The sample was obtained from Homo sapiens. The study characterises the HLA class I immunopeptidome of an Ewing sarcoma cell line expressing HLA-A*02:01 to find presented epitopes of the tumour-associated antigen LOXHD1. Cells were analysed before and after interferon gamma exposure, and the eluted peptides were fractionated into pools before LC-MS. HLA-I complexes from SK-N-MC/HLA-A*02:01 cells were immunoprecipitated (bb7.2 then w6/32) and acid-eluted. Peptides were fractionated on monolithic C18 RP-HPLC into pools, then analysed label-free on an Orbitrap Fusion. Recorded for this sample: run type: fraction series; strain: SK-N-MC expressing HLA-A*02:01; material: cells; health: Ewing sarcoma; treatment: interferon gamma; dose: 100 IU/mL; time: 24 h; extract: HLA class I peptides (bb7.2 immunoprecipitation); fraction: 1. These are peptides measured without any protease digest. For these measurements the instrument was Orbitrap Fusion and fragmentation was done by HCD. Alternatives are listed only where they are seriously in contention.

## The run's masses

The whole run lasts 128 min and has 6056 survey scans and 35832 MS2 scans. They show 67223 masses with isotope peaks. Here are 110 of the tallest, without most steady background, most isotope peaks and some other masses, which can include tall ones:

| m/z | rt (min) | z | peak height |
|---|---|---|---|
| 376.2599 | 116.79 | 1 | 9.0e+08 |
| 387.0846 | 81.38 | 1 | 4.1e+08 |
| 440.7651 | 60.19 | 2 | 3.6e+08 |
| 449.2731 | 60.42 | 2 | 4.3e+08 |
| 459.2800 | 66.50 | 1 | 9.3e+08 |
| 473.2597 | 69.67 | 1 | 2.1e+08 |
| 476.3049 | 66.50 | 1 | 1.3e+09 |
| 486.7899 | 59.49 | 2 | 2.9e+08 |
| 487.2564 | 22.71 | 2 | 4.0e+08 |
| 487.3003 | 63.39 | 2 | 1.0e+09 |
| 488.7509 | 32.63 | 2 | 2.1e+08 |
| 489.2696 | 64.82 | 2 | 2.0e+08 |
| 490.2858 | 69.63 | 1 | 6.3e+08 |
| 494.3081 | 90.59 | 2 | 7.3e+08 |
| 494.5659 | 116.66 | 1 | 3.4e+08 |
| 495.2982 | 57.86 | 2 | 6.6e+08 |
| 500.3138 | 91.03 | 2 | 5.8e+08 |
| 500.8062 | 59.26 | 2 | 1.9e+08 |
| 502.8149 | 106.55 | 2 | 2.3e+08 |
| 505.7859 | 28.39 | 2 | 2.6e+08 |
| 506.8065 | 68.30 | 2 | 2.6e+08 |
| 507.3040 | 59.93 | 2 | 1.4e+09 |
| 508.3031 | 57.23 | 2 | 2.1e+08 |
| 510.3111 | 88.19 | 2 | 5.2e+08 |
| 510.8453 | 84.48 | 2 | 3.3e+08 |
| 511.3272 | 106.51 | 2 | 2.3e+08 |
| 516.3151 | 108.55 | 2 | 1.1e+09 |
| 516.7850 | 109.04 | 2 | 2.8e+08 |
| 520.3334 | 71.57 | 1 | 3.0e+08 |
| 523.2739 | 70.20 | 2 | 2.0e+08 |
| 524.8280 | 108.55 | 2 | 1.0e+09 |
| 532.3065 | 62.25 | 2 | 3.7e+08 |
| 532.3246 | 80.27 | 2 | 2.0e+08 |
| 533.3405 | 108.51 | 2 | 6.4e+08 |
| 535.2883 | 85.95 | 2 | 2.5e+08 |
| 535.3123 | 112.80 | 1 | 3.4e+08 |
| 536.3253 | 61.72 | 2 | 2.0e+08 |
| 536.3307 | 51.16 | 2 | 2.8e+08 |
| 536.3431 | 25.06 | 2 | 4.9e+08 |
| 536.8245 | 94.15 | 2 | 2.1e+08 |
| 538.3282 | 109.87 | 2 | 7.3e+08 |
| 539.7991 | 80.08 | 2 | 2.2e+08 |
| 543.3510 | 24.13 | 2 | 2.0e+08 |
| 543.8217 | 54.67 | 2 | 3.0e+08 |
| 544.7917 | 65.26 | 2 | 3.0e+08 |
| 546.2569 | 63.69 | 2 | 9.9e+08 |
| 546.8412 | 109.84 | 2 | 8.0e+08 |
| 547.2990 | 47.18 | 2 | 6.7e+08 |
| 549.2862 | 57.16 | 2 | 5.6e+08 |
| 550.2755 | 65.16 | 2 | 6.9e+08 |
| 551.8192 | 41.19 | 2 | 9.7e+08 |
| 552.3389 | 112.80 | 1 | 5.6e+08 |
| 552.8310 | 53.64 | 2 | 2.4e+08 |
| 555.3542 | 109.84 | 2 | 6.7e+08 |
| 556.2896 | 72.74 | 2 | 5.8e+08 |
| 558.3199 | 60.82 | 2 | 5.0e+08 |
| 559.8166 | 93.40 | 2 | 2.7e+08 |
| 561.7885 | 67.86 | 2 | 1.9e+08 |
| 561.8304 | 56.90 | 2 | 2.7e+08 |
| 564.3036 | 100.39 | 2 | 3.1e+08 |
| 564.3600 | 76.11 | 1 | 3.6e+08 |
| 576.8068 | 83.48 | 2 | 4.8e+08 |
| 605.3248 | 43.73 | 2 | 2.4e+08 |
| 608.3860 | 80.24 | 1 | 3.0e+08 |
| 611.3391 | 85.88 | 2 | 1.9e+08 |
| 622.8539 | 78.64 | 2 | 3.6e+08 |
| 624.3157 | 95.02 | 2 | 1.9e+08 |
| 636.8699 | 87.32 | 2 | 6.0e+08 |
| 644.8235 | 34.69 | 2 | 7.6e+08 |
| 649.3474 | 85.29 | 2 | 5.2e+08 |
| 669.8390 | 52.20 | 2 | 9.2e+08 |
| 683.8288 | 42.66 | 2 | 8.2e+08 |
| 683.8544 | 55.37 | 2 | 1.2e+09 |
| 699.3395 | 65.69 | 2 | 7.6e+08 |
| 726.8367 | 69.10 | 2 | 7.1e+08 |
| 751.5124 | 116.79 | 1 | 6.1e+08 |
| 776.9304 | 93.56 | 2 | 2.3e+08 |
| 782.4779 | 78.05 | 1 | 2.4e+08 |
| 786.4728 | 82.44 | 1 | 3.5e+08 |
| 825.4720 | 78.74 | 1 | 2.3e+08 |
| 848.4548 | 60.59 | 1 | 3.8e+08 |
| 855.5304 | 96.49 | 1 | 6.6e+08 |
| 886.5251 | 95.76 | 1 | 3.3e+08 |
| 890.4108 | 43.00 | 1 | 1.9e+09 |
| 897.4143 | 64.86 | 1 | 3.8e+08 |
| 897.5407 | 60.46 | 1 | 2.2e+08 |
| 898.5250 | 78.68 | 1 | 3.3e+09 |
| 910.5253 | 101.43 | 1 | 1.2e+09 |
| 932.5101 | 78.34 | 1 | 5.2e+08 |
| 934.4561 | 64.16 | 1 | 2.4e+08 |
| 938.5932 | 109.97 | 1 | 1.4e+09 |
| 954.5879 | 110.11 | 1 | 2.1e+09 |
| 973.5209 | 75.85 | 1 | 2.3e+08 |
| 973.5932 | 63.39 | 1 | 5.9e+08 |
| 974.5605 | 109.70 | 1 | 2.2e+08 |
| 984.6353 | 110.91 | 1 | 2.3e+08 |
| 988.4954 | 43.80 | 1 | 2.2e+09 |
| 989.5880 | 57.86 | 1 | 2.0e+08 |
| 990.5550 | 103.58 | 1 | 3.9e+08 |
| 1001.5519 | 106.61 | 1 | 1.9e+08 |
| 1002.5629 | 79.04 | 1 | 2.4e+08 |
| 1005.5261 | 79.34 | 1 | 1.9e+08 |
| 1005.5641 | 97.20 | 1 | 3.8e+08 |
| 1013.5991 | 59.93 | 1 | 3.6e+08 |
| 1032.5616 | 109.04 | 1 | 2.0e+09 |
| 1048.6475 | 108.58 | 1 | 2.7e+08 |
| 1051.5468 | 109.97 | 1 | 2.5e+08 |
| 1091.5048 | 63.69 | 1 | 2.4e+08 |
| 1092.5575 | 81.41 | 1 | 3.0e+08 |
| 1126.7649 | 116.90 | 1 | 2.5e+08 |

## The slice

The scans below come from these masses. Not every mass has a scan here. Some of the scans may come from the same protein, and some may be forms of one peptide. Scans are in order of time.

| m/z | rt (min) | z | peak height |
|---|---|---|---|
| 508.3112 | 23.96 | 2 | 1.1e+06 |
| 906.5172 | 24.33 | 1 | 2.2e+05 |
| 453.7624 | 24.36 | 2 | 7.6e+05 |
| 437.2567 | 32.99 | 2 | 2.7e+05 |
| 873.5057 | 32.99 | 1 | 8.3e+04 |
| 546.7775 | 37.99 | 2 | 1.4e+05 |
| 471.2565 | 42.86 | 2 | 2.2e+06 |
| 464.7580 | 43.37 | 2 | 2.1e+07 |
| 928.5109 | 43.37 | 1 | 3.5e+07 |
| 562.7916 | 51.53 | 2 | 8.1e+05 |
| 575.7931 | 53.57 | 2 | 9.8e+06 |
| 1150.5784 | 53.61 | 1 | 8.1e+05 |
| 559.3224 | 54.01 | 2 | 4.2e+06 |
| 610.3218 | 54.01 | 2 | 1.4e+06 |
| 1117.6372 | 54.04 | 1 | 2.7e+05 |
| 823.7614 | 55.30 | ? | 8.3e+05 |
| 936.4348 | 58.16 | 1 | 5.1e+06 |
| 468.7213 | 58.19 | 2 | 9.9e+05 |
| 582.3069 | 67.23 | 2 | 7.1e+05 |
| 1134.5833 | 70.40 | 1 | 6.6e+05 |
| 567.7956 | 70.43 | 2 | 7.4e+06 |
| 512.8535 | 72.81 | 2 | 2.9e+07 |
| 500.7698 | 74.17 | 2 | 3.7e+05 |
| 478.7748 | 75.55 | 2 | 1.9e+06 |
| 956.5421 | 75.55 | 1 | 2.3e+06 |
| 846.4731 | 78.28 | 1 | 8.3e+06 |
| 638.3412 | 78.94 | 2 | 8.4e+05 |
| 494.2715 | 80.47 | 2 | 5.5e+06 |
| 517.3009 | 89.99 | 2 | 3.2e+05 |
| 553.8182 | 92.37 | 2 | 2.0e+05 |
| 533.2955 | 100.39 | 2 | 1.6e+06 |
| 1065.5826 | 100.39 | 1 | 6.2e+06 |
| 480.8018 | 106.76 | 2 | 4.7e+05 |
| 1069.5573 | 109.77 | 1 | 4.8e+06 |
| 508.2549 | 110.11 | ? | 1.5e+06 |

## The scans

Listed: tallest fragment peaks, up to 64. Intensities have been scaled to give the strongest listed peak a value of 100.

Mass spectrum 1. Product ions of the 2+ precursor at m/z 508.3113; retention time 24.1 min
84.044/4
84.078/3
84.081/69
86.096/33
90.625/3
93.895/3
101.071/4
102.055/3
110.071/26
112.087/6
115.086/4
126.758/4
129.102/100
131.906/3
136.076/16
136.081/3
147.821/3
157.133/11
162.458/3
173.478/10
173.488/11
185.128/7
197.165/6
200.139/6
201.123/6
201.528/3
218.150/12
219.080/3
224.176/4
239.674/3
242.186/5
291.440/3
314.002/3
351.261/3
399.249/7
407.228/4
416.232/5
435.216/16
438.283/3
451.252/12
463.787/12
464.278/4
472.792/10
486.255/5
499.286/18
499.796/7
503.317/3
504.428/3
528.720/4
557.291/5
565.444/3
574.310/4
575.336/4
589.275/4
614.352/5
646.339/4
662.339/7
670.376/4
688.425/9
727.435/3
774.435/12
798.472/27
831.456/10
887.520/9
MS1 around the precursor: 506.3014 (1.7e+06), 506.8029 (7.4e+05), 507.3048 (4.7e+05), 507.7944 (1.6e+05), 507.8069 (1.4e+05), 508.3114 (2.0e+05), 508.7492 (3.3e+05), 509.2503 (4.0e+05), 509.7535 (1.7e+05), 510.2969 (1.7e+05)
Call: KLKEDLAKA
Match confidence: confident
Other candidates: -
From: Calcium uniporter regulatory subunit MCUb, mitochondrial (MCUB, Q9NWR8)
Annotated peaks:
218.15	y2
646.34	y6
774.44	y7
887.52	y8
242.19	b2
614.35	b5
727.44	b6
798.47	b7
463.79	b8++
200.14	y2-H2O
201.12	y2-NH3
499.29	y5-H2O
224.18	b2-H2O
499.80	parent-NH3++
486.26	internal LKED
84.04	immonium E-H2O
84.08	immonium K-NH3
86.10	immonium L/I
102.06	immonium E

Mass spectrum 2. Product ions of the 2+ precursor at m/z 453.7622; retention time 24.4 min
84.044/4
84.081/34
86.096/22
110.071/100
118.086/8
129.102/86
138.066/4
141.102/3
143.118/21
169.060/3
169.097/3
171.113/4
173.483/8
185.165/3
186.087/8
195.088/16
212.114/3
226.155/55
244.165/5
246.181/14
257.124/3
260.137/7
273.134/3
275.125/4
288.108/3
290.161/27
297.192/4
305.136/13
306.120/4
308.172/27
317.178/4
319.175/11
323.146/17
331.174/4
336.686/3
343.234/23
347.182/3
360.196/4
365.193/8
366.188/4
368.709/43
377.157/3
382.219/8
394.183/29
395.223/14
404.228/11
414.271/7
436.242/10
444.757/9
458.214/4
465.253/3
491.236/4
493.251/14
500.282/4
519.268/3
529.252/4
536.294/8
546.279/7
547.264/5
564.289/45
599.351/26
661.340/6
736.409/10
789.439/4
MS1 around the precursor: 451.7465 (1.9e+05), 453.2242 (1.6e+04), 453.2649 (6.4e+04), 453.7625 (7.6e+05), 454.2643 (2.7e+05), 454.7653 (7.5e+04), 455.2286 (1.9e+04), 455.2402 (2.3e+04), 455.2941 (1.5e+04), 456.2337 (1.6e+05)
Call: GLHGQAPKV
Match confidence: confident
Other candidates: -
From: General transcription factor II-I repeat domain-containing protein 1 (GTF2IRD1, Q9UHL9)
Annotated peaks:
118.09	y1
246.18	y2
343.23	y3
414.27	y4
599.35	y6
736.41	y7
368.71	y7++
171.11	b2
308.17	b3
365.19	b4
493.25	b5
564.29	b6
661.34	b7
331.17	b7++
789.44	b8
395.22	b8++
360.20	y7-NH3++
290.16	b3-H2O
347.18	b4-H2O
546.28	b6-H2O
547.26	b6-NH3
143.12	a2
465.25	a5
536.29	a6
444.76	parent-H2O++
141.10	internal AP-CO
169.10	internal AP
186.09	internal GQ
195.09	internal HG
226.16	internal PK
257.12	internal GQA
297.19	internal APK
323.15	internal HGQ
394.18	internal HGQA
84.04	immonium Q-NH3
84.08	immonium K-NH3
86.10	immonium L/I
110.07	immonium H

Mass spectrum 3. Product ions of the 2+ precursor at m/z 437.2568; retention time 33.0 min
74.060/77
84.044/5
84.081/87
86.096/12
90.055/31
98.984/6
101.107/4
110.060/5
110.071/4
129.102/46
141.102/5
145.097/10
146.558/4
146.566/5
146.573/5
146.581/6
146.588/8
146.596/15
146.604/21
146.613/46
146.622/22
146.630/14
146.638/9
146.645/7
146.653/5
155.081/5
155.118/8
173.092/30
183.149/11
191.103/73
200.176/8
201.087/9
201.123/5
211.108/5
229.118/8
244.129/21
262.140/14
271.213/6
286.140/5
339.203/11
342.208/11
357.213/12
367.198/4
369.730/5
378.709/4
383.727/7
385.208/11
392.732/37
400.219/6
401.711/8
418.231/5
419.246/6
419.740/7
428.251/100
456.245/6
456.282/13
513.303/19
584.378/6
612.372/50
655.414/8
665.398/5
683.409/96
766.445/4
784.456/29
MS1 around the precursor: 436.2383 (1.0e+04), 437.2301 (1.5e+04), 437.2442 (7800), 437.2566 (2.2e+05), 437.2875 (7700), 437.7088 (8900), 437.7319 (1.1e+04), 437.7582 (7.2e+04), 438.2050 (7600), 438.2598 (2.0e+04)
Call: KVEVGVATA
Match confidence: confident
Other candidates: -
From: Phospholipase A and acyltransferase 4 (PLAAT4, Q9UL19)
Annotated peaks:
90.06	y1
191.10	y2
262.14	y3
418.23	y5
357.21	b3
456.28	b4
513.30	b5
612.37	b6
683.41	b7
342.21	b7++
784.46	b8
392.73	b8++
173.09	y2-H2O
244.13	y3-H2O
400.22	y5-H2O
339.20	b3-H2O
665.40	b7-H2O
766.45	b8-H2O
383.73	b8-H2O++
101.11	a1
200.18	a2
584.38	a6
655.41	a7
428.25	parent-H2O++
201.12	internal VE-CO
211.11	internal VE-H2O
229.12	internal VE
286.14	internal EVG
385.21	internal VEVG
74.06	immonium T
84.04	immonium E-H2O
84.08	immonium K-NH3

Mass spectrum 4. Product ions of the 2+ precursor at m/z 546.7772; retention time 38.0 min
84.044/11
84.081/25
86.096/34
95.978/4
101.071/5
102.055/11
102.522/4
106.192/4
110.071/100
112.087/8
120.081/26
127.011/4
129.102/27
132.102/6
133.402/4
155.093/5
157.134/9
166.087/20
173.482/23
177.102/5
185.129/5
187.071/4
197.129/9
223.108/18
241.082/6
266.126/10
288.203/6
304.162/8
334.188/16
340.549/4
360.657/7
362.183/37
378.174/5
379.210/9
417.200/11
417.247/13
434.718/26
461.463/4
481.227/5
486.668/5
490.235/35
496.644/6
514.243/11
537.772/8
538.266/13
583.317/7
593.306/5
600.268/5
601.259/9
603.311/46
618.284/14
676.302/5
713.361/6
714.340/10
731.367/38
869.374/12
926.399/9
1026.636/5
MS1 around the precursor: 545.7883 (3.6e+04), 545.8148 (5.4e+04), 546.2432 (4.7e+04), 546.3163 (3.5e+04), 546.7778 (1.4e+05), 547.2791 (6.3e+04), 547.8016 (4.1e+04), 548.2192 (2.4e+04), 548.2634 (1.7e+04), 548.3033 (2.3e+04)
Call: [Gln->pyro-Glu]-QIHQGEERL
Match confidence: confident
Other candidates: -
From: Structural maintenance of chromosomes protein 6 (SMC6, Q96SB8)
Annotated peaks:
132.10	y1
288.20	y2
417.25	y3
603.31	y5
731.37	y6
434.72	y7++
362.18	b3
490.24	b4
676.30	b6
481.23	b8++
713.36	y6-H2O
714.34	y6-NH3
84.04	a1
197.13	a2
334.19	a3
537.77	parent-H2O++
538.27	parent-NH3++
187.07	internal GE
266.13	internal HQ
379.21	internal IHQ
86.10	immonium L/I
101.07	immonium Q
102.06	immonium E
110.07	immonium H
112.09	immonium R-NH3

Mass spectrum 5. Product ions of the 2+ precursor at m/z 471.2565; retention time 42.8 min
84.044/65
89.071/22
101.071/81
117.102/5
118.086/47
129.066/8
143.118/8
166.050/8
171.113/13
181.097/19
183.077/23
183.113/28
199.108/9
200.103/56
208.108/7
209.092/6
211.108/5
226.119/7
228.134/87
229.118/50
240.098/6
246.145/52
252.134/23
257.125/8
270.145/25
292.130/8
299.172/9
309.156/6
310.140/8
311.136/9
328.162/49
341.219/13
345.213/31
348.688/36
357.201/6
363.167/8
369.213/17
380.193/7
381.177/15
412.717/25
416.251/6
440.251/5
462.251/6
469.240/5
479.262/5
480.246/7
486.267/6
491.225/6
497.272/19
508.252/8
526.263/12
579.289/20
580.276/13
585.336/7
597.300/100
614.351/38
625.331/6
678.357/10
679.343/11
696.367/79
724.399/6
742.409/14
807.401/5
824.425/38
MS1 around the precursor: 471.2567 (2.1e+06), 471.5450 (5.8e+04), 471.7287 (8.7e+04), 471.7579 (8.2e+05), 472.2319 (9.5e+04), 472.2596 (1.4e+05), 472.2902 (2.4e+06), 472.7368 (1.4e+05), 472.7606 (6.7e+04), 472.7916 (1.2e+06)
Call: AQQPTAVQV
Match confidence: confident
Other candidates: -
From: Nuclear transcription factor Y subunit gamma (NFYC, Q13952)
Annotated peaks:
118.09	y1
246.15	y2
345.21	y3
416.25	y4
614.35	y6
742.41	y7
200.10	b2
328.16	b3
526.26	b5
597.30	b6
696.37	b7
824.43	b8
228.13	y2-H2O
229.12	y2-NH3
724.40	y7-H2O
183.08	b2-NH3
311.14	b3-NH3
508.25	b5-H2O
579.29	b6-H2O
580.28	b6-NH3
678.36	b7-H2O
679.34	b7-NH3
807.40	b8-NH3
462.25	parent-H2O++
143.12	internal AV-CO
171.11	internal AV
181.10	internal PT-H2O
199.11	internal PT
226.12	internal QP
252.13	internal PTA-H2O
257.13	internal QQ
270.15	internal PTA
299.17	internal AVQ
369.21	internal PTAV
497.27	internal PTAVQ
84.04	immonium Q-NH3
101.07	immonium Q

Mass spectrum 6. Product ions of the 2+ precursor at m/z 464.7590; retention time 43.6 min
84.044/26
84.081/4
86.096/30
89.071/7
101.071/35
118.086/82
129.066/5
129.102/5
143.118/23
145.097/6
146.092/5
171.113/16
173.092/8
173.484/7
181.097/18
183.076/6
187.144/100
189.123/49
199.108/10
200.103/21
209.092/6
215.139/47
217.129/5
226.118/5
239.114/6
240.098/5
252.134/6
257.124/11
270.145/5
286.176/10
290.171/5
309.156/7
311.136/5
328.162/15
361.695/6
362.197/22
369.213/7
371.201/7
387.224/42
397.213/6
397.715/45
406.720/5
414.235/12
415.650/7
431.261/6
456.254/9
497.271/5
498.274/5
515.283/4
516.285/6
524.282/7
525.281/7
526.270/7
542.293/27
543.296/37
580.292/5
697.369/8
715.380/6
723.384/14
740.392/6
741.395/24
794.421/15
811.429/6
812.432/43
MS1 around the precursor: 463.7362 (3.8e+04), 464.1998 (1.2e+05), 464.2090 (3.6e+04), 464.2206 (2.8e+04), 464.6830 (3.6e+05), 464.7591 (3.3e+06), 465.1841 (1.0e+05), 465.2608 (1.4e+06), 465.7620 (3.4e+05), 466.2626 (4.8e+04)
Call: TLAQQPTAV
Match confidence: confident
Other candidates: -
From: Nuclear transcription factor Y subunit gamma (NFYC, Q13952)
Annotated peaks:
118.09	y1
189.12	y2
290.17	y3
387.22	y4
515.28	y5
215.14	b2
286.18	b3
414.24	b4
542.29	b5
740.39	b7
811.43	b8
171.11	y2-H2O
369.21	y4-H2O
497.27	y5-H2O
524.28	b5-H2O
187.14	a2
145.10	internal TA-CO
173.09	internal TA
181.10	internal PT-H2O
199.11	internal PT
200.10	internal AQ
226.12	internal QP
252.13	internal PTA-H2O
257.12	internal QQ
270.15	internal PTA
328.16	internal AQQ
84.04	immonium Q-NH3
86.10	immonium L/I
101.07	immonium Q

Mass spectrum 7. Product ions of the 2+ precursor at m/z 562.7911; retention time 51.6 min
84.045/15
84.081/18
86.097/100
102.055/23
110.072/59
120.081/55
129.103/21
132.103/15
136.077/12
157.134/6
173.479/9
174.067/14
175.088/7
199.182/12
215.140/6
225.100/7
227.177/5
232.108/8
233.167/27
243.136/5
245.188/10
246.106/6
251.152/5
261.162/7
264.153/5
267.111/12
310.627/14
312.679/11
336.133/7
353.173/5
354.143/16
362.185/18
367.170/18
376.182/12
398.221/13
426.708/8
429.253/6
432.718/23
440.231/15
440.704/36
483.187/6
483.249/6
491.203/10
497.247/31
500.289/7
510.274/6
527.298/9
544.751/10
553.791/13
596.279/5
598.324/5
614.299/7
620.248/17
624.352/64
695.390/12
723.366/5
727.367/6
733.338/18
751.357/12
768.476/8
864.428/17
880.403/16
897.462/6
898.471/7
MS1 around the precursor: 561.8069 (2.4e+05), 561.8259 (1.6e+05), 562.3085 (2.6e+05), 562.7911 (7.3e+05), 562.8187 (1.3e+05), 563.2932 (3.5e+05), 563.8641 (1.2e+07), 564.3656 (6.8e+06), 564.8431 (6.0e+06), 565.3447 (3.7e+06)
Call: FLHESHELL
Match confidence: confident
Other candidates: -
From: AP-4 complex subunit epsilon-1 (AP4E1, Q9UPM8)
Annotated peaks:
132.10	y1
245.19	y2
598.32	y5
727.37	y6
864.43	y7
432.72	y7++
261.16	b2
398.22	b3
614.30	b5
751.36	b6
376.18	b6++
880.40	b7
440.70	b7++
497.25	b8++
227.18	y2-H2O
233.17	a2
723.37	a6
553.79	parent-H2O++
215.14	internal EL-CO
225.10	internal SH
243.14	internal EL
251.15	internal LH
267.11	internal HE
336.13	internal HES-H2O
354.14	internal HES
483.19	internal ESHE
491.20	internal HESH
84.05	immonium E-H2O
86.10	immonium L/I
102.06	immonium E
110.07	immonium H
120.08	immonium F

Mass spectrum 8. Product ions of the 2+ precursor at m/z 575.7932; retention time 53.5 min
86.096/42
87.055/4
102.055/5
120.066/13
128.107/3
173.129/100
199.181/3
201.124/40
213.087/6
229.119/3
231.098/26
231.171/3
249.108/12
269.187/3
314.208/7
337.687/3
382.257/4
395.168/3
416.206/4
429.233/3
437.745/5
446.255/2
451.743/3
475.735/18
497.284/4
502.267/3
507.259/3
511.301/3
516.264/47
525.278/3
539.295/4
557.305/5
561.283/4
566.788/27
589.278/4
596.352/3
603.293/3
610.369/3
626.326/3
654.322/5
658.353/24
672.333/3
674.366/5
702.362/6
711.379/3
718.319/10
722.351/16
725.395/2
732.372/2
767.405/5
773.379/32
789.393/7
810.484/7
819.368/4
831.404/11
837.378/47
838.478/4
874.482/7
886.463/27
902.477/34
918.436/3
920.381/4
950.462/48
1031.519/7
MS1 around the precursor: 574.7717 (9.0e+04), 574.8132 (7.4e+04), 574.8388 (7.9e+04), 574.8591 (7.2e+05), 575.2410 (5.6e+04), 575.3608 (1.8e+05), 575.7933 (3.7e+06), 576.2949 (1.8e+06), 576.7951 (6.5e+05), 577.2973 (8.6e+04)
Call: SLIDM[Oxidation]RGIET
Match confidence: confident
Other candidates: -
From: Structural maintenance of chromosomes protein 6 (SMC6, Q96SB8)
Annotated peaks:
120.07	y1
249.11	y2
722.35	y6
837.38	y7
950.46	y8
475.74	y8++
201.12	b2
314.21	b3
429.23	b4
732.37	b6
789.39	b7
902.48	b8
451.74	b8++
1031.52	b9
516.26	b9++
102.06	y1-H2O
231.10	y2-H2O
557.31	y5-H2O
658.35	y6-CH4SO
773.38	y7-CH4SO
819.37	y7-H2O
886.46	y8-CH4SO
725.40	b7-CH4SO
838.48	b8-CH4SO
507.26	b9-H2O++
173.13	a2
874.48	a8
566.79	parent-H2O++
229.12	internal ID
86.10	immonium L/I

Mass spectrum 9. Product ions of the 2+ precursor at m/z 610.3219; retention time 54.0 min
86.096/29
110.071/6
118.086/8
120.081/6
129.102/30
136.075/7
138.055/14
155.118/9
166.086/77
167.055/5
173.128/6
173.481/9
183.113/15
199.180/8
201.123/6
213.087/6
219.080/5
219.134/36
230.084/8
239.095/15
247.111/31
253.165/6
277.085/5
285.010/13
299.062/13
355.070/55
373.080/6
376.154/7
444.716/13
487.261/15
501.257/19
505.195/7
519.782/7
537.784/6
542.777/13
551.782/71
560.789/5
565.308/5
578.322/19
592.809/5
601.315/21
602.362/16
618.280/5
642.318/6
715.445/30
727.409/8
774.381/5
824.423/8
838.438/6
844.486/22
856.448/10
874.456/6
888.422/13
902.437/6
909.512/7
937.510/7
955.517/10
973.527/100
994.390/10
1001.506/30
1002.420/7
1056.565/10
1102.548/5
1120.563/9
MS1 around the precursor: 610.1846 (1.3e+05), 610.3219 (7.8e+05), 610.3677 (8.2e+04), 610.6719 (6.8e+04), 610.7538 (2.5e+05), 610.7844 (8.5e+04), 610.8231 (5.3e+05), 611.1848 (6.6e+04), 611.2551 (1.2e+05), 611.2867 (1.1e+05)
Call: VM[Oxidation]EEIRNLTV
Match confidence: confident
Other candidates: -
From: Nuclear transcription factor Y subunit gamma (NFYC, Q13952)
Annotated peaks:
118.09	y1
219.13	y2
602.36	y5
715.45	y6
844.49	y7
973.53	y8
1120.56	y9
560.79	y9++
247.11	b2
376.15	b3
505.20	b4
618.28	b5
774.38	b6
888.42	b7
444.72	b7++
1001.51	b8
501.26	b8++
1102.55	b9
551.78	b9++
201.12	y2-H2O
955.52	y8-H2O
1056.57	y9-CH4SO
183.11	b2-CH4SO
824.42	b7-CH4SO
937.51	b8-CH4SO
542.78	b9-H2O++
578.32	parent-CH4SO++
601.32	parent-H2O++
277.09	internal M[Oxidation]E
86.10	immonium L/I

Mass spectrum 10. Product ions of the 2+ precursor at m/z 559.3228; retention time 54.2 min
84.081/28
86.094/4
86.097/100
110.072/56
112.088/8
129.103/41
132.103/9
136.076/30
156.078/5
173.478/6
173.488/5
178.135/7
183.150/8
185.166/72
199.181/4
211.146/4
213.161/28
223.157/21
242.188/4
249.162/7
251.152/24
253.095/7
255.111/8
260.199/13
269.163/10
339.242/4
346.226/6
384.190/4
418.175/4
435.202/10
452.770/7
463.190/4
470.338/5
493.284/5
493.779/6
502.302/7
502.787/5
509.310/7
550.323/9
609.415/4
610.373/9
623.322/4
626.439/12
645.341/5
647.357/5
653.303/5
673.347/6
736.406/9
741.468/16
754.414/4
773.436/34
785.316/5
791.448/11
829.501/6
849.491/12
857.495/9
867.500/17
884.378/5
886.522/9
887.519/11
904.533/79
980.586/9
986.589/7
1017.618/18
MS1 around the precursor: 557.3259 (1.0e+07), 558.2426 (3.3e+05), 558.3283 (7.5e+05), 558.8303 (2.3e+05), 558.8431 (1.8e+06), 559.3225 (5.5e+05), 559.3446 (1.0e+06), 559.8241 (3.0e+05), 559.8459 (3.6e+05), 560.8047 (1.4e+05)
Call: HLLEKIDHL
Match confidence: confident
Other candidates: -
From: Calcium uniporter regulatory subunit MCUb, mitochondrial (MCUB, Q9NWR8)
Annotated peaks:
132.10	y1
269.16	y2
384.19	y3
754.41	y6
867.50	y7
980.59	y8
251.15	b2
493.28	b4
849.49	b7
493.78	b8++
736.41	y6-H2O
346.23	b3-H2O
223.16	a2
550.32	parent-H2O++
84.08	immonium K-NH3
86.10	immonium L/I
110.07	immonium H
Probably mixed in: VLYDRPLKI, 2+, precursor 558.84. Ions: b2 213.16, y2 260.20, y4 470.34, y5 626.44, b5 647.36, y6 741.47, b7 857.50, y7 904.53, y8 1017.62

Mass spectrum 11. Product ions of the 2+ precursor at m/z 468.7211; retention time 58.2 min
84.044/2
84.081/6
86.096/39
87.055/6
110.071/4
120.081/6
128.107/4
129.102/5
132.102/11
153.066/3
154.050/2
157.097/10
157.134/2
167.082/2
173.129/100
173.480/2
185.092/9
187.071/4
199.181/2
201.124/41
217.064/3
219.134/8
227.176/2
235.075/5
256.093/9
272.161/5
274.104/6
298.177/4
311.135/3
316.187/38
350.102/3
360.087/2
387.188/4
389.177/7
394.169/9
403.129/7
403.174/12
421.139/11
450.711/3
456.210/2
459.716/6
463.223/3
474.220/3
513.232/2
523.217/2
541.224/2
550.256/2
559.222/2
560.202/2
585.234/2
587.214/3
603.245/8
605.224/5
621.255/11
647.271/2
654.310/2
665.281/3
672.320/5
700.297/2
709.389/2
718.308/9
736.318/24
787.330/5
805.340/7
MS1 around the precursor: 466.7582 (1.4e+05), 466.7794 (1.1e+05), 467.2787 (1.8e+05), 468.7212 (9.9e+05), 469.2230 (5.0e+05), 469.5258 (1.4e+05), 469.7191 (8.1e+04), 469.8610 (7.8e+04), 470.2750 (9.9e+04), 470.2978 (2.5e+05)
Call: SLADSM[Oxidation]PSL
Match confidence: confident
Other candidates: -
From: F-box/WD repeat-containing protein 1A (BTRC, Q9Y297)
Annotated peaks:
132.10	y1
219.13	y2
316.19	y3
463.22	y4
550.26	y5
665.28	y6
736.32	y7
201.12	b2
272.16	b3
387.19	b4
474.22	b5
621.26	b6
718.31	b7
805.34	b8
298.18	y3-H2O
647.27	y6-H2O
672.32	y7-CH4SO
456.21	b5-H2O
603.25	b6-H2O
654.31	b7-CH4SO
700.30	b7-H2O
787.33	b8-H2O
173.13	a2
459.72	parent-H2O++
157.10	internal PS-CO
167.08	internal PS-H2O
185.09	internal PS
187.07	internal AD
217.06	internal SM[Oxidation]-H2O
235.08	internal SM[Oxidation]
256.09	internal ADS-H2O
274.10	internal ADS
350.10	internal DSM[Oxidation]
421.14	internal ADSM[Oxidation]
86.10	immonium L/I

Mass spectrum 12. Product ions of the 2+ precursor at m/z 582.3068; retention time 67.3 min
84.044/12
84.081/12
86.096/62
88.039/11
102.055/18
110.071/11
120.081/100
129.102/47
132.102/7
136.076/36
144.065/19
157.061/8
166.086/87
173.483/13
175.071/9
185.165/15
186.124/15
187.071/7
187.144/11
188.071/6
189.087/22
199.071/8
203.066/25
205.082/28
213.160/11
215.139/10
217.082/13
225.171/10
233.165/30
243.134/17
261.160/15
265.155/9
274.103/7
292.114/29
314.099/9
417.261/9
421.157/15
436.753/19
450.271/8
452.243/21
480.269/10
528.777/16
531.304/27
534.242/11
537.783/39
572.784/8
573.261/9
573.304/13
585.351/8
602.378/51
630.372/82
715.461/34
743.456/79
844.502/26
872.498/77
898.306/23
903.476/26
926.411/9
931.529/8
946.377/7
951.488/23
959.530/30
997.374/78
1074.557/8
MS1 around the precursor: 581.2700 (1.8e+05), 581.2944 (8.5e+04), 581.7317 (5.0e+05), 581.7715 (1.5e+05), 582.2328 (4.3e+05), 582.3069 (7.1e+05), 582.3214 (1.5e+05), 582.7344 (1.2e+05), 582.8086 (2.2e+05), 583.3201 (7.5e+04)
Call: RIFGGVLESDA
Match confidence: confident
Other candidates: -
From: HCLS1-associated protein X-1 (HAX1, O00165)
Annotated peaks:
205.08	y2
292.11	y3
421.16	y4
534.24	y5
417.26	b3
531.30	b5
630.37	b6
743.46	b7
872.50	b8
436.75	b8++
959.53	b9
480.27	b9++
1074.56	b10
537.78	b10++
187.07	y2-H2O
274.10	y3-H2O
528.78	b10-H2O++
602.38	a6
715.46	a7
844.50	a8
573.30	parent-H2O++
175.07	internal SD-CO
185.17	internal VL-CO
189.09	internal ES-CO
199.07	internal ES-H2O
203.07	internal SD
213.16	internal VL
215.14	internal LE-CO
217.08	internal ES
233.17	internal IF-CO
243.13	internal LE
261.16	internal IF
84.04	immonium E-H2O
86.10	immonium L/I
88.04	immonium D
102.06	immonium E
120.08	immonium F

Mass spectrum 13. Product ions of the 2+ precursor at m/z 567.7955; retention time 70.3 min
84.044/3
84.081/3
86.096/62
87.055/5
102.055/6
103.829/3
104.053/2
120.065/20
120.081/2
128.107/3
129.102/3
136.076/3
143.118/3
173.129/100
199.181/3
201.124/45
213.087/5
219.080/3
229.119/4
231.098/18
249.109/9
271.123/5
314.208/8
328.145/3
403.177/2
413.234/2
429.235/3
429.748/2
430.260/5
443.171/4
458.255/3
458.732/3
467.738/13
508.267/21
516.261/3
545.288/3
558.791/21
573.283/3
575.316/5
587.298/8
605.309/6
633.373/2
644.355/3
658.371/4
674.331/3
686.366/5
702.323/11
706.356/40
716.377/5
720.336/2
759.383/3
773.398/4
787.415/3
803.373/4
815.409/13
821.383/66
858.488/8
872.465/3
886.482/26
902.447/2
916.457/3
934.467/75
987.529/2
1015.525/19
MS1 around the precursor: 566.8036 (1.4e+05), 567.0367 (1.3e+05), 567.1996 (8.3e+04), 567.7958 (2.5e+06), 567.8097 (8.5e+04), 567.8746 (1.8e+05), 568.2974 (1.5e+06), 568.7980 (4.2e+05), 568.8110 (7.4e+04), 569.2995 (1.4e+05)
Compared with scan 8, the neutral mass is about 16.00 Da lighter. Shared peaks include scan 8's b2, b3, b4, y1 and y2. Moved by the same mass, divided by the ion's charge: that scan's b6 to 716.38, b7 to 773.40, b8 to 886.48, b9 to 1015.53, b9++ to 508.27.
Call: SLIDMRGIET
Match confidence: confident
Other candidates: -
From: Structural maintenance of chromosomes protein 6 (SMC6, Q96SB8)
Annotated peaks:
120.07	y1
249.11	y2
575.32	y5
706.36	y6
821.38	y7
934.47	y8
467.74	y8++
201.12	b2
314.21	b3
429.24	b4
716.38	b6
773.40	b7
886.48	b8
1015.53	b9
508.27	b9++
102.06	y1-H2O
231.10	y2-H2O
803.37	y7-H2O
916.46	y8-H2O
458.73	y8-H2O++
173.13	a2
858.49	a8
987.53	a9
558.79	parent-H2O++
229.12	internal ID
403.18	internal DMR
458.26	internal MRGI
516.26	internal IDMR
84.04	immonium E-H2O
86.10	immonium L/I
104.05	immonium M

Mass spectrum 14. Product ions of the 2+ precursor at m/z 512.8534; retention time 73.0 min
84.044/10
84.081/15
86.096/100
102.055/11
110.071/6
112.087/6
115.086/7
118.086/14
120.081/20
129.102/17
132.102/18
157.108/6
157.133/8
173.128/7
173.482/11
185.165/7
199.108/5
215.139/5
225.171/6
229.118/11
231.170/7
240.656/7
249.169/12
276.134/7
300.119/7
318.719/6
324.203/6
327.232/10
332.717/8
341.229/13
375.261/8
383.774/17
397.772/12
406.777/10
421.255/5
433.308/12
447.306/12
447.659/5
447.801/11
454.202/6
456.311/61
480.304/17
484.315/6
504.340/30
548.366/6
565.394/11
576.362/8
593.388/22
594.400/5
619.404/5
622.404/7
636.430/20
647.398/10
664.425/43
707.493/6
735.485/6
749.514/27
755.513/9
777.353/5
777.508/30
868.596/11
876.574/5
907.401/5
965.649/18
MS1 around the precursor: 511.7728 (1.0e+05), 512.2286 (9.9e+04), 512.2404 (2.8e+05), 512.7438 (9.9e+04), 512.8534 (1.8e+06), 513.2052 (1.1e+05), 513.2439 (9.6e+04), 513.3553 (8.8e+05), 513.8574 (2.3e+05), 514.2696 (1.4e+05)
Call: RLARLALVL
Match confidence: confident
Other candidates: -
From: Trophoblast glycoprotein (TPBG, Q13641)
Annotated peaks:
132.10	y1
231.17	y2
755.51	y7
868.60	y8
341.23	b3
249.17	b4++
397.77	b7++
447.31	b8++
324.20	b3-NH3
480.30	b4-NH3
240.66	b4-NH3++
593.39	b5-NH3
664.43	b6-NH3
332.72	b6-NH3++
777.51	b7-NH3
876.57	b8-NH3
504.34	parent-NH3++
86.10	immonium L/I
112.09	immonium R-NH3

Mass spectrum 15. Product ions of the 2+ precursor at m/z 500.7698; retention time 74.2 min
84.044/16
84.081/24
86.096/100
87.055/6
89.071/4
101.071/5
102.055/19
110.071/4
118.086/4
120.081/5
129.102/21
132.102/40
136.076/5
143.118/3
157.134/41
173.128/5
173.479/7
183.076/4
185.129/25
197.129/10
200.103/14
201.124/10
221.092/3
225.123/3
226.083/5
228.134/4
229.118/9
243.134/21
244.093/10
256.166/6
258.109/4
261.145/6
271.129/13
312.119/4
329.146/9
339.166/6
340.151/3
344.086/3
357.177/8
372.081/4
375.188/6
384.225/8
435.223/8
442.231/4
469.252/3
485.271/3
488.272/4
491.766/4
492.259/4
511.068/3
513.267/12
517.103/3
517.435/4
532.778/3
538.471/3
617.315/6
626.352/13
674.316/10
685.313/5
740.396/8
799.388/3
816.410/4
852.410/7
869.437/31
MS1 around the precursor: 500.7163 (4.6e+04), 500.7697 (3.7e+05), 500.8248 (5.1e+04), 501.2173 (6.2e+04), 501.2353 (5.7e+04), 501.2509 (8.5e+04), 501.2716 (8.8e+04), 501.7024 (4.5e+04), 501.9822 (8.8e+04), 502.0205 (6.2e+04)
Call: AIAQELNEL
Match confidence: likely
Other candidates: ALAQELNEL - unlikely
These differ only by I and L, which have the same mass.
From: Alpha-actinin-1 (ACTN1, P12814) (or a close relative)
Annotated peaks for the first candidate:
132.10	y1
261.15	y2
375.19	y3
488.27	y4
617.32	y5
816.41	y7
185.13	b2
256.17	b3
384.23	b4
513.27	b5
626.35	b6
740.40	b7
869.44	b8
243.13	y2-H2O
357.18	y3-H2O
799.39	y7-NH3
852.41	b8-NH3
157.13	a2
485.27	a5
491.77	parent-H2O++
492.26	parent-NH3++
200.10	internal AQ
226.08	internal NE-H2O
228.13	internal LN
244.09	internal NE
258.11	internal QE
329.15	internal AQE
442.23	internal IAQE
84.04	immonium E-H2O
86.10	immonium L/I
87.06	immonium N
101.07	immonium Q
102.06	immonium E

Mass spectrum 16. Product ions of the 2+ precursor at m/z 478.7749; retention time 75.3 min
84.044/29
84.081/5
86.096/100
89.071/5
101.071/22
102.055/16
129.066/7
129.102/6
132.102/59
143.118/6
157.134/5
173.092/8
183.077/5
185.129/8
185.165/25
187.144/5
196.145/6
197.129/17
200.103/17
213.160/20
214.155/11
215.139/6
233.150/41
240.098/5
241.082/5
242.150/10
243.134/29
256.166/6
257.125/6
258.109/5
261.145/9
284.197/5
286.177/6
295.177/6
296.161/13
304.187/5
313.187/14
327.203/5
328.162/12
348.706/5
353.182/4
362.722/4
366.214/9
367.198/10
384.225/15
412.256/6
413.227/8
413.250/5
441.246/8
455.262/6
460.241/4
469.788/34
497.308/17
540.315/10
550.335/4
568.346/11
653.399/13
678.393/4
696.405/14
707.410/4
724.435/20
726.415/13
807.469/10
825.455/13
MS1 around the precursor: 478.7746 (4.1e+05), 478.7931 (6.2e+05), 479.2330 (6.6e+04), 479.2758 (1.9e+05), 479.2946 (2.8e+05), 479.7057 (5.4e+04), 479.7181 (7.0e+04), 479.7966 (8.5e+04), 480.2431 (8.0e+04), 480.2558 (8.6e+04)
Call: QIAAIAQEL
Match confidence: confident
Other candidates: -
From: Alpha-actinin-1 (ACTN1, P12814) (or a close relative)
Annotated peaks:
132.10	y1
261.15	y2
460.24	y4
242.15	b2
313.19	b3
384.23	b4
497.31	b5
568.35	b6
696.41	b7
825.46	b8
243.13	y2-H2O
295.18	b3-H2O
296.16	b3-NH3
366.21	b4-H2O
367.20	b4-NH3
550.34	b6-H2O
678.39	b7-H2O
101.07	a1
214.16	a2
157.13	internal IA-CO
185.13	internal IA
200.10	internal AQ
240.10	internal QE-H2O
256.17	internal IAA
258.11	internal QE
327.20	internal AAIA
84.04	immonium E-H2O
86.10	immonium L/I
102.06	immonium E

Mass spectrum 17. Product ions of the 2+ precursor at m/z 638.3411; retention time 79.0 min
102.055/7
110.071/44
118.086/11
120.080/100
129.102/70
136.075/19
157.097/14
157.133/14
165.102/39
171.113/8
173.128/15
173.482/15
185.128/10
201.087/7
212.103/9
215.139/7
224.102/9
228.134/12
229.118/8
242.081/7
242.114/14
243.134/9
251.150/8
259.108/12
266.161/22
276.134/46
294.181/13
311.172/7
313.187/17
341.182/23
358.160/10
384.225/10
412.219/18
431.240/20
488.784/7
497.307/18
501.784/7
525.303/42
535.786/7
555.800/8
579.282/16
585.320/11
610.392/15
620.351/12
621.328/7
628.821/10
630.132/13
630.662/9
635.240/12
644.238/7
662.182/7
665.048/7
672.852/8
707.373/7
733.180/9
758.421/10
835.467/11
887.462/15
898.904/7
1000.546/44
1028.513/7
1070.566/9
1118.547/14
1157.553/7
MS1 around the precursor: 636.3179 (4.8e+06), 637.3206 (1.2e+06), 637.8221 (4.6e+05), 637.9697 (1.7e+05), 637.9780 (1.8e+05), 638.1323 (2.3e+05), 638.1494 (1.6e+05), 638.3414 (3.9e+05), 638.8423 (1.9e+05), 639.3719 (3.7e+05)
Call: FQIEDVIHKF
Match confidence: confident
Other candidates: -
From: Disks large-associated protein 5 (DLGAP5, Q15398)
Annotated peaks:
294.18	y2
431.24	y3
758.42	y6
887.46	y7
1000.55	y8
276.13	b2
555.80	b9++
259.11	b2-NH3
358.16	internal IED
102.06	immonium E
110.07	immonium H
120.08	immonium F

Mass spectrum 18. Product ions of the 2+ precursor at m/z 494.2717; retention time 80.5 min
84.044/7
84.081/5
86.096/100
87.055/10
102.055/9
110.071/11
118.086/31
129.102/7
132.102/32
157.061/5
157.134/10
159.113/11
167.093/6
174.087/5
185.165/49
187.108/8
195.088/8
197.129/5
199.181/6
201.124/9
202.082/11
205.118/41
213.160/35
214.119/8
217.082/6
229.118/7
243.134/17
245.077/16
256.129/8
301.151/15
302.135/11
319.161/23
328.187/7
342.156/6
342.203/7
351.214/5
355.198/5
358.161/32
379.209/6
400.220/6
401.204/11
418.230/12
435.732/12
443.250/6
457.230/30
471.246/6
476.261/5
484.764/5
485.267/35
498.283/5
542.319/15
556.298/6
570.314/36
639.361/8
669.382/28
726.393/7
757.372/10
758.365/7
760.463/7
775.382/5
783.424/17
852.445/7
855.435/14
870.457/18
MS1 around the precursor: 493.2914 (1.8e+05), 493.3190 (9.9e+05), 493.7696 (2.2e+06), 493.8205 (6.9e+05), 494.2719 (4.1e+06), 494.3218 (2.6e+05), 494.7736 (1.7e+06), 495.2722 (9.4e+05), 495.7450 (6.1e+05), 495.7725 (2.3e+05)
Call: VLEDIVNSV
Match confidence: confident
Other candidates: -
From: Zinc finger protein 646 (ZNF646, O15015)
Annotated peaks:
118.09	y1
205.12	y2
319.16	y3
418.23	y4
775.38	y7
213.16	b2
342.20	b3
457.23	b4
570.31	b5
669.38	b6
783.42	b7
870.46	b8
187.11	y2-H2O
301.15	y3-H2O
302.14	y3-NH3
400.22	y4-H2O
401.20	y4-NH3
757.37	y7-H2O
758.37	y7-NH3
852.45	b8-H2O
185.17	a2
542.32	a5
485.27	parent-H2O++
174.09	internal NS-CO
201.12	internal DI-CO
202.08	internal NS
214.12	internal VN
217.08	internal ED-CO
229.12	internal DI
243.13	internal LE
245.08	internal ED
328.19	internal DIV
358.16	internal LED
471.25	internal LEDI
84.04	immonium E-H2O
86.10	immonium L/I
87.06	immonium N
102.06	immonium E
Probably mixed in: ALGHFLSEL, 2+, precursor 493.77. Ions: y1 132.10, b4 379.21, b6 639.36, b7 726.39, b8 855.44

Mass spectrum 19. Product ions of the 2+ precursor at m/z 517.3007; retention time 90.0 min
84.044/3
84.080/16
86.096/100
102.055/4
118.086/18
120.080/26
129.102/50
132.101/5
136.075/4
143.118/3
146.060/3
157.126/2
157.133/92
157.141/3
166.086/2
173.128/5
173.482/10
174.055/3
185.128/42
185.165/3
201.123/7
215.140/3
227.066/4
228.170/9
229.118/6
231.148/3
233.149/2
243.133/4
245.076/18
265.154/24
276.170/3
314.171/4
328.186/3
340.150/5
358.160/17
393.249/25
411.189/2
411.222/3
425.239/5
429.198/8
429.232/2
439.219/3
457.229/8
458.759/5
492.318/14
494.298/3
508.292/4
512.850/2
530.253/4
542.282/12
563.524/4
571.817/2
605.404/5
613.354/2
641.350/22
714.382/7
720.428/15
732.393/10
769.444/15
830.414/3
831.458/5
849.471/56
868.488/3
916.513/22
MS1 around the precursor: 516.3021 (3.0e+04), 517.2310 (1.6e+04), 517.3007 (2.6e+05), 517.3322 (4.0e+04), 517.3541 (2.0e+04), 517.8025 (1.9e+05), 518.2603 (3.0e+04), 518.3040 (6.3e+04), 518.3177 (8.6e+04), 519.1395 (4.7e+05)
Call: AIEDLVKFV
Match confidence: confident
Other candidates: -
From: Kelch-like protein 8 (KLHL8, Q9P2G9)
Annotated peaks:
118.09	y1
265.15	y2
393.25	y3
492.32	y4
605.40	y5
720.43	y6
849.47	y7
425.24	y7++
185.13	b2
314.17	b3
429.20	b4
542.28	b5
641.35	b6
769.44	b7
916.51	b8
458.76	b8++
831.46	y7-H2O
411.19	b4-H2O
157.13	a2
613.35	a6
508.29	parent-H2O++
201.12	internal DL-CO
215.14	internal IE-CO
227.07	internal ED-H2O
228.17	internal VK
229.12	internal DL
243.13	internal IE
245.08	internal ED
276.17	internal KF
328.19	internal DLV
340.15	internal IED-H2O
358.16	internal IED
457.23	internal EDLV
84.04	immonium E-H2O
84.08	immonium K-NH3
86.10	immonium L/I
102.06	immonium E
120.08	immonium F

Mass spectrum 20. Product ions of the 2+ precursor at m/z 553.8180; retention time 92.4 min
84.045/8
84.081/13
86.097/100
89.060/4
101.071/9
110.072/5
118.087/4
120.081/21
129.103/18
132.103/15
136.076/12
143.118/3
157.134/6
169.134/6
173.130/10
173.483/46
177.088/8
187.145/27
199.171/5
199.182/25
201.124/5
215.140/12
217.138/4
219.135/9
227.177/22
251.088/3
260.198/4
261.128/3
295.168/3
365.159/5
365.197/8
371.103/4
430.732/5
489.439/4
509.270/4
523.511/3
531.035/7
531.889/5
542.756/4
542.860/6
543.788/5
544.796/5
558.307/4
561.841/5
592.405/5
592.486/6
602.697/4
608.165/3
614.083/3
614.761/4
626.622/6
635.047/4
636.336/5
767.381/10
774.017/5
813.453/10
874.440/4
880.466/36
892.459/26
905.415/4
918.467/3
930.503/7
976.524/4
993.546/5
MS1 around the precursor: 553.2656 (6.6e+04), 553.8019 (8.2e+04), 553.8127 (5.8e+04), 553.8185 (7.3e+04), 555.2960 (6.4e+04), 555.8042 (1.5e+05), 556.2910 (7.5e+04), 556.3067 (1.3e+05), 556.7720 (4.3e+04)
Call: ILLMNDFKL
Match confidence: probable
Other candidates: -
From: Calcium uniporter regulatory subunit MCUb, mitochondrial (MCUB, Q9NWR8)
Annotated peaks:
132.10	y1
260.20	y2
636.34	y5
767.38	y6
880.47	y7
993.55	y8
227.18	b2
976.52	y8-NH3
199.18	a2
84.08	immonium K-NH3
86.10	immonium L/I
120.08	immonium F

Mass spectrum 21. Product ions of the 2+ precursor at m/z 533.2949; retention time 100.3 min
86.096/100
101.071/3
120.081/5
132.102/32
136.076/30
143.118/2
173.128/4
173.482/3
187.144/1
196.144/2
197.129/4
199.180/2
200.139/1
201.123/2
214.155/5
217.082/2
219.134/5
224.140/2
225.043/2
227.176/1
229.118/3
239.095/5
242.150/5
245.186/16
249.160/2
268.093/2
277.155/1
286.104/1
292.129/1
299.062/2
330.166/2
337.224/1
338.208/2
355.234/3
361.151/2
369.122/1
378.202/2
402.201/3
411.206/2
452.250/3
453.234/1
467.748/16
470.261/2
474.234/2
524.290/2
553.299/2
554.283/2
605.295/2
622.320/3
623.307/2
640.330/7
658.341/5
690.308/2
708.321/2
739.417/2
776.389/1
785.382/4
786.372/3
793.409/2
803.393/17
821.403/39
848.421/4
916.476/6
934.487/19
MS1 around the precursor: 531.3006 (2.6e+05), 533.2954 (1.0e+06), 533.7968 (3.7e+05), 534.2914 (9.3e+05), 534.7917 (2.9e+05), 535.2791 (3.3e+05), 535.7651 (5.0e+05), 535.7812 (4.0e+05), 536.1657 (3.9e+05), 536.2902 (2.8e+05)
Call: QLLDTSYLL
Match confidence: confident
Other candidates: -
From: AP-5 complex subunit beta-1 (AP5B1, Q2VPB7)
Annotated peaks:
132.10	y1
245.19	y2
242.15	b2
355.23	b3
470.26	b4
658.34	b6
821.40	b7
934.49	b8
227.18	y2-H2O
224.14	b2-H2O
337.22	b3-H2O
338.21	b3-NH3
452.25	b4-H2O
453.23	b4-NH3
553.30	b5-H2O
554.28	b5-NH3
640.33	b6-H2O
803.39	b7-H2O
916.48	b8-H2O
101.07	a1
214.16	a2
793.41	a7
524.29	parent-H2O++
201.12	internal LD-CO
217.08	internal DT
229.12	internal LD
249.16	internal YL-CO
277.16	internal YL
330.17	internal LDT
86.10	immonium L/I
136.08	immonium Y

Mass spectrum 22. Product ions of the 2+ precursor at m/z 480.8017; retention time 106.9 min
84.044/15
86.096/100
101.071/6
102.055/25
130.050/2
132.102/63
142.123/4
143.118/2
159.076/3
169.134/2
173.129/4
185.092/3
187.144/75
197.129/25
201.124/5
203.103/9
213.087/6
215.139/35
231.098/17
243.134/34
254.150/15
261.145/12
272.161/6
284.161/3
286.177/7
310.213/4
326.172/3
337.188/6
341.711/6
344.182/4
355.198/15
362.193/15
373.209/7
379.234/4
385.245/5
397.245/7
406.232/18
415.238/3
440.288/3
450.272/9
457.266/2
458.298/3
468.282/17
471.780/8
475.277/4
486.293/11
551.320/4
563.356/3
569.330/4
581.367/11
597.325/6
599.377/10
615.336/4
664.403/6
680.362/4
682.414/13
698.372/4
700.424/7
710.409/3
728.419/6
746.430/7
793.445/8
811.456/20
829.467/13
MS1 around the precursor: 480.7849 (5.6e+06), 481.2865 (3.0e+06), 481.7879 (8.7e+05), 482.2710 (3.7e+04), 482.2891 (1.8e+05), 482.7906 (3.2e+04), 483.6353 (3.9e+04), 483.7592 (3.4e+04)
Call: unknown

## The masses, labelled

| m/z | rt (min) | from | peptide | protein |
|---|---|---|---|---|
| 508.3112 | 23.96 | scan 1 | KLKEDLAKA | MCUB |
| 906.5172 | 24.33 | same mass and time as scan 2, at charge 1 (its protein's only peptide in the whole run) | GLHGQAPKV | GTF2IRD1 (rests on one peptide) |
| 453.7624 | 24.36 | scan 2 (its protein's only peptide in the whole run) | GLHGQAPKV | GTF2IRD1 (rests on one peptide) |
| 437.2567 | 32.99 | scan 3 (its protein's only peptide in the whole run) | KVEVGVATA | PLAAT4 (rests on one peptide) |
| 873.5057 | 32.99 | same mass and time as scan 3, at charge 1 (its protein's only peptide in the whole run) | KVEVGVATA | PLAAT4 (rests on one peptide) |
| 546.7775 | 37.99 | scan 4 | [Gln->pyro-Glu]-QIHQGEERL | SMC6 |
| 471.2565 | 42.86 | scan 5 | AQQPTAVQV | NFYC |
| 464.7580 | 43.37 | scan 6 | TLAQQPTAV | NFYC |
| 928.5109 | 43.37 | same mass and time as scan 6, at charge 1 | TLAQQPTAV | NFYC |
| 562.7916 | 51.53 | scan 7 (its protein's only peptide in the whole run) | FLHESHELL | AP4E1 (rests on one peptide) |
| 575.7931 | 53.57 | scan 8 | SLIDM[Oxidation]RGIET | SMC6 |
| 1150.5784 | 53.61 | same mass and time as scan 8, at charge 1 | SLIDM[Oxidation]RGIET | SMC6 |
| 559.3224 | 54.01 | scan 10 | HLLEKIDHL | MCUB |
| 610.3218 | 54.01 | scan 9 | VM[Oxidation]EEIRNLTV | NFYC |
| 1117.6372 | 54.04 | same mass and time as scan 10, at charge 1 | HLLEKIDHL | MCUB |
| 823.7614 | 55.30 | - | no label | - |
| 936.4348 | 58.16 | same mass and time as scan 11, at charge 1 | SLADSM[Oxidation]PSL | BTRC |
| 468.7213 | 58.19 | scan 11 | SLADSM[Oxidation]PSL | BTRC |
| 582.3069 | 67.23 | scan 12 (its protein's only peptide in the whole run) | RIFGGVLESDA | HAX1 (rests on one peptide) |
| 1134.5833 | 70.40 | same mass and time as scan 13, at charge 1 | SLIDMRGIET | SMC6 |
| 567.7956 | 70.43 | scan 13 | SLIDMRGIET | SMC6 |
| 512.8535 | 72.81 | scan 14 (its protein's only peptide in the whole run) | RLARLALVL | TPBG (rests on one peptide) |
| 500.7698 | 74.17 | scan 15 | AIAQELNEL (I or L uncertain) | ACTN1 (or a close relative) |
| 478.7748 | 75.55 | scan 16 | QIAAIAQEL | ACTN1 (or a close relative) |
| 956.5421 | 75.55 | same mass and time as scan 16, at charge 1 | QIAAIAQEL | ACTN1 (or a close relative) |
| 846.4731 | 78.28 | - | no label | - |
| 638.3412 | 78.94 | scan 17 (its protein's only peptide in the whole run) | FQIEDVIHKF | DLGAP5 (rests on one peptide) |
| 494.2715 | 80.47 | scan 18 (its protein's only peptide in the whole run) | VLEDIVNSV | ZNF646 (rests on one peptide) |
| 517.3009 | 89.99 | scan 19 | AIEDLVKFV | KLHL8 |
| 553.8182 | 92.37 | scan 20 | ILLMNDFKL | MCUB |
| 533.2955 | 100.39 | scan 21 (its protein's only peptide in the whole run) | QLLDTSYLL | AP5B1 (rests on one peptide) |
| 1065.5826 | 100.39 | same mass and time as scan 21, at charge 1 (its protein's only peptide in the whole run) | QLLDTSYLL | AP5B1 (rests on one peptide) |
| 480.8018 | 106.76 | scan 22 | no label | - |
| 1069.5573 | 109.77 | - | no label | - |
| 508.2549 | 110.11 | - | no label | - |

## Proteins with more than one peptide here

- Scans 1, 10 and 20: 3 peptides of Calcium uniporter regulatory subunit MCUb, mitochondrial (MCUB, Q9NWR8). These scans cover residues 128-136, 187-195 and 304-312 of its 336 residues.
- Scans 4, 8 and 13: 2 peptides of Structural maintenance of chromosomes protein 6 (SMC6, Q96SB8). These scans cover residues 236-244 and 601-610 of its 1091 residues.
- Scans 5, 6 and 9: 3 peptides of Nuclear transcription factor Y subunit gamma (NFYC, Q13952). These scans cover residues 26-35 and 147-157 of its 458 residues.
- Scans 15 and 16: 2 peptides of Alpha-actinin-1 (ACTN1, P12814). These scans cover residues 453-464 of its 892 residues. Each could also come from a close relative.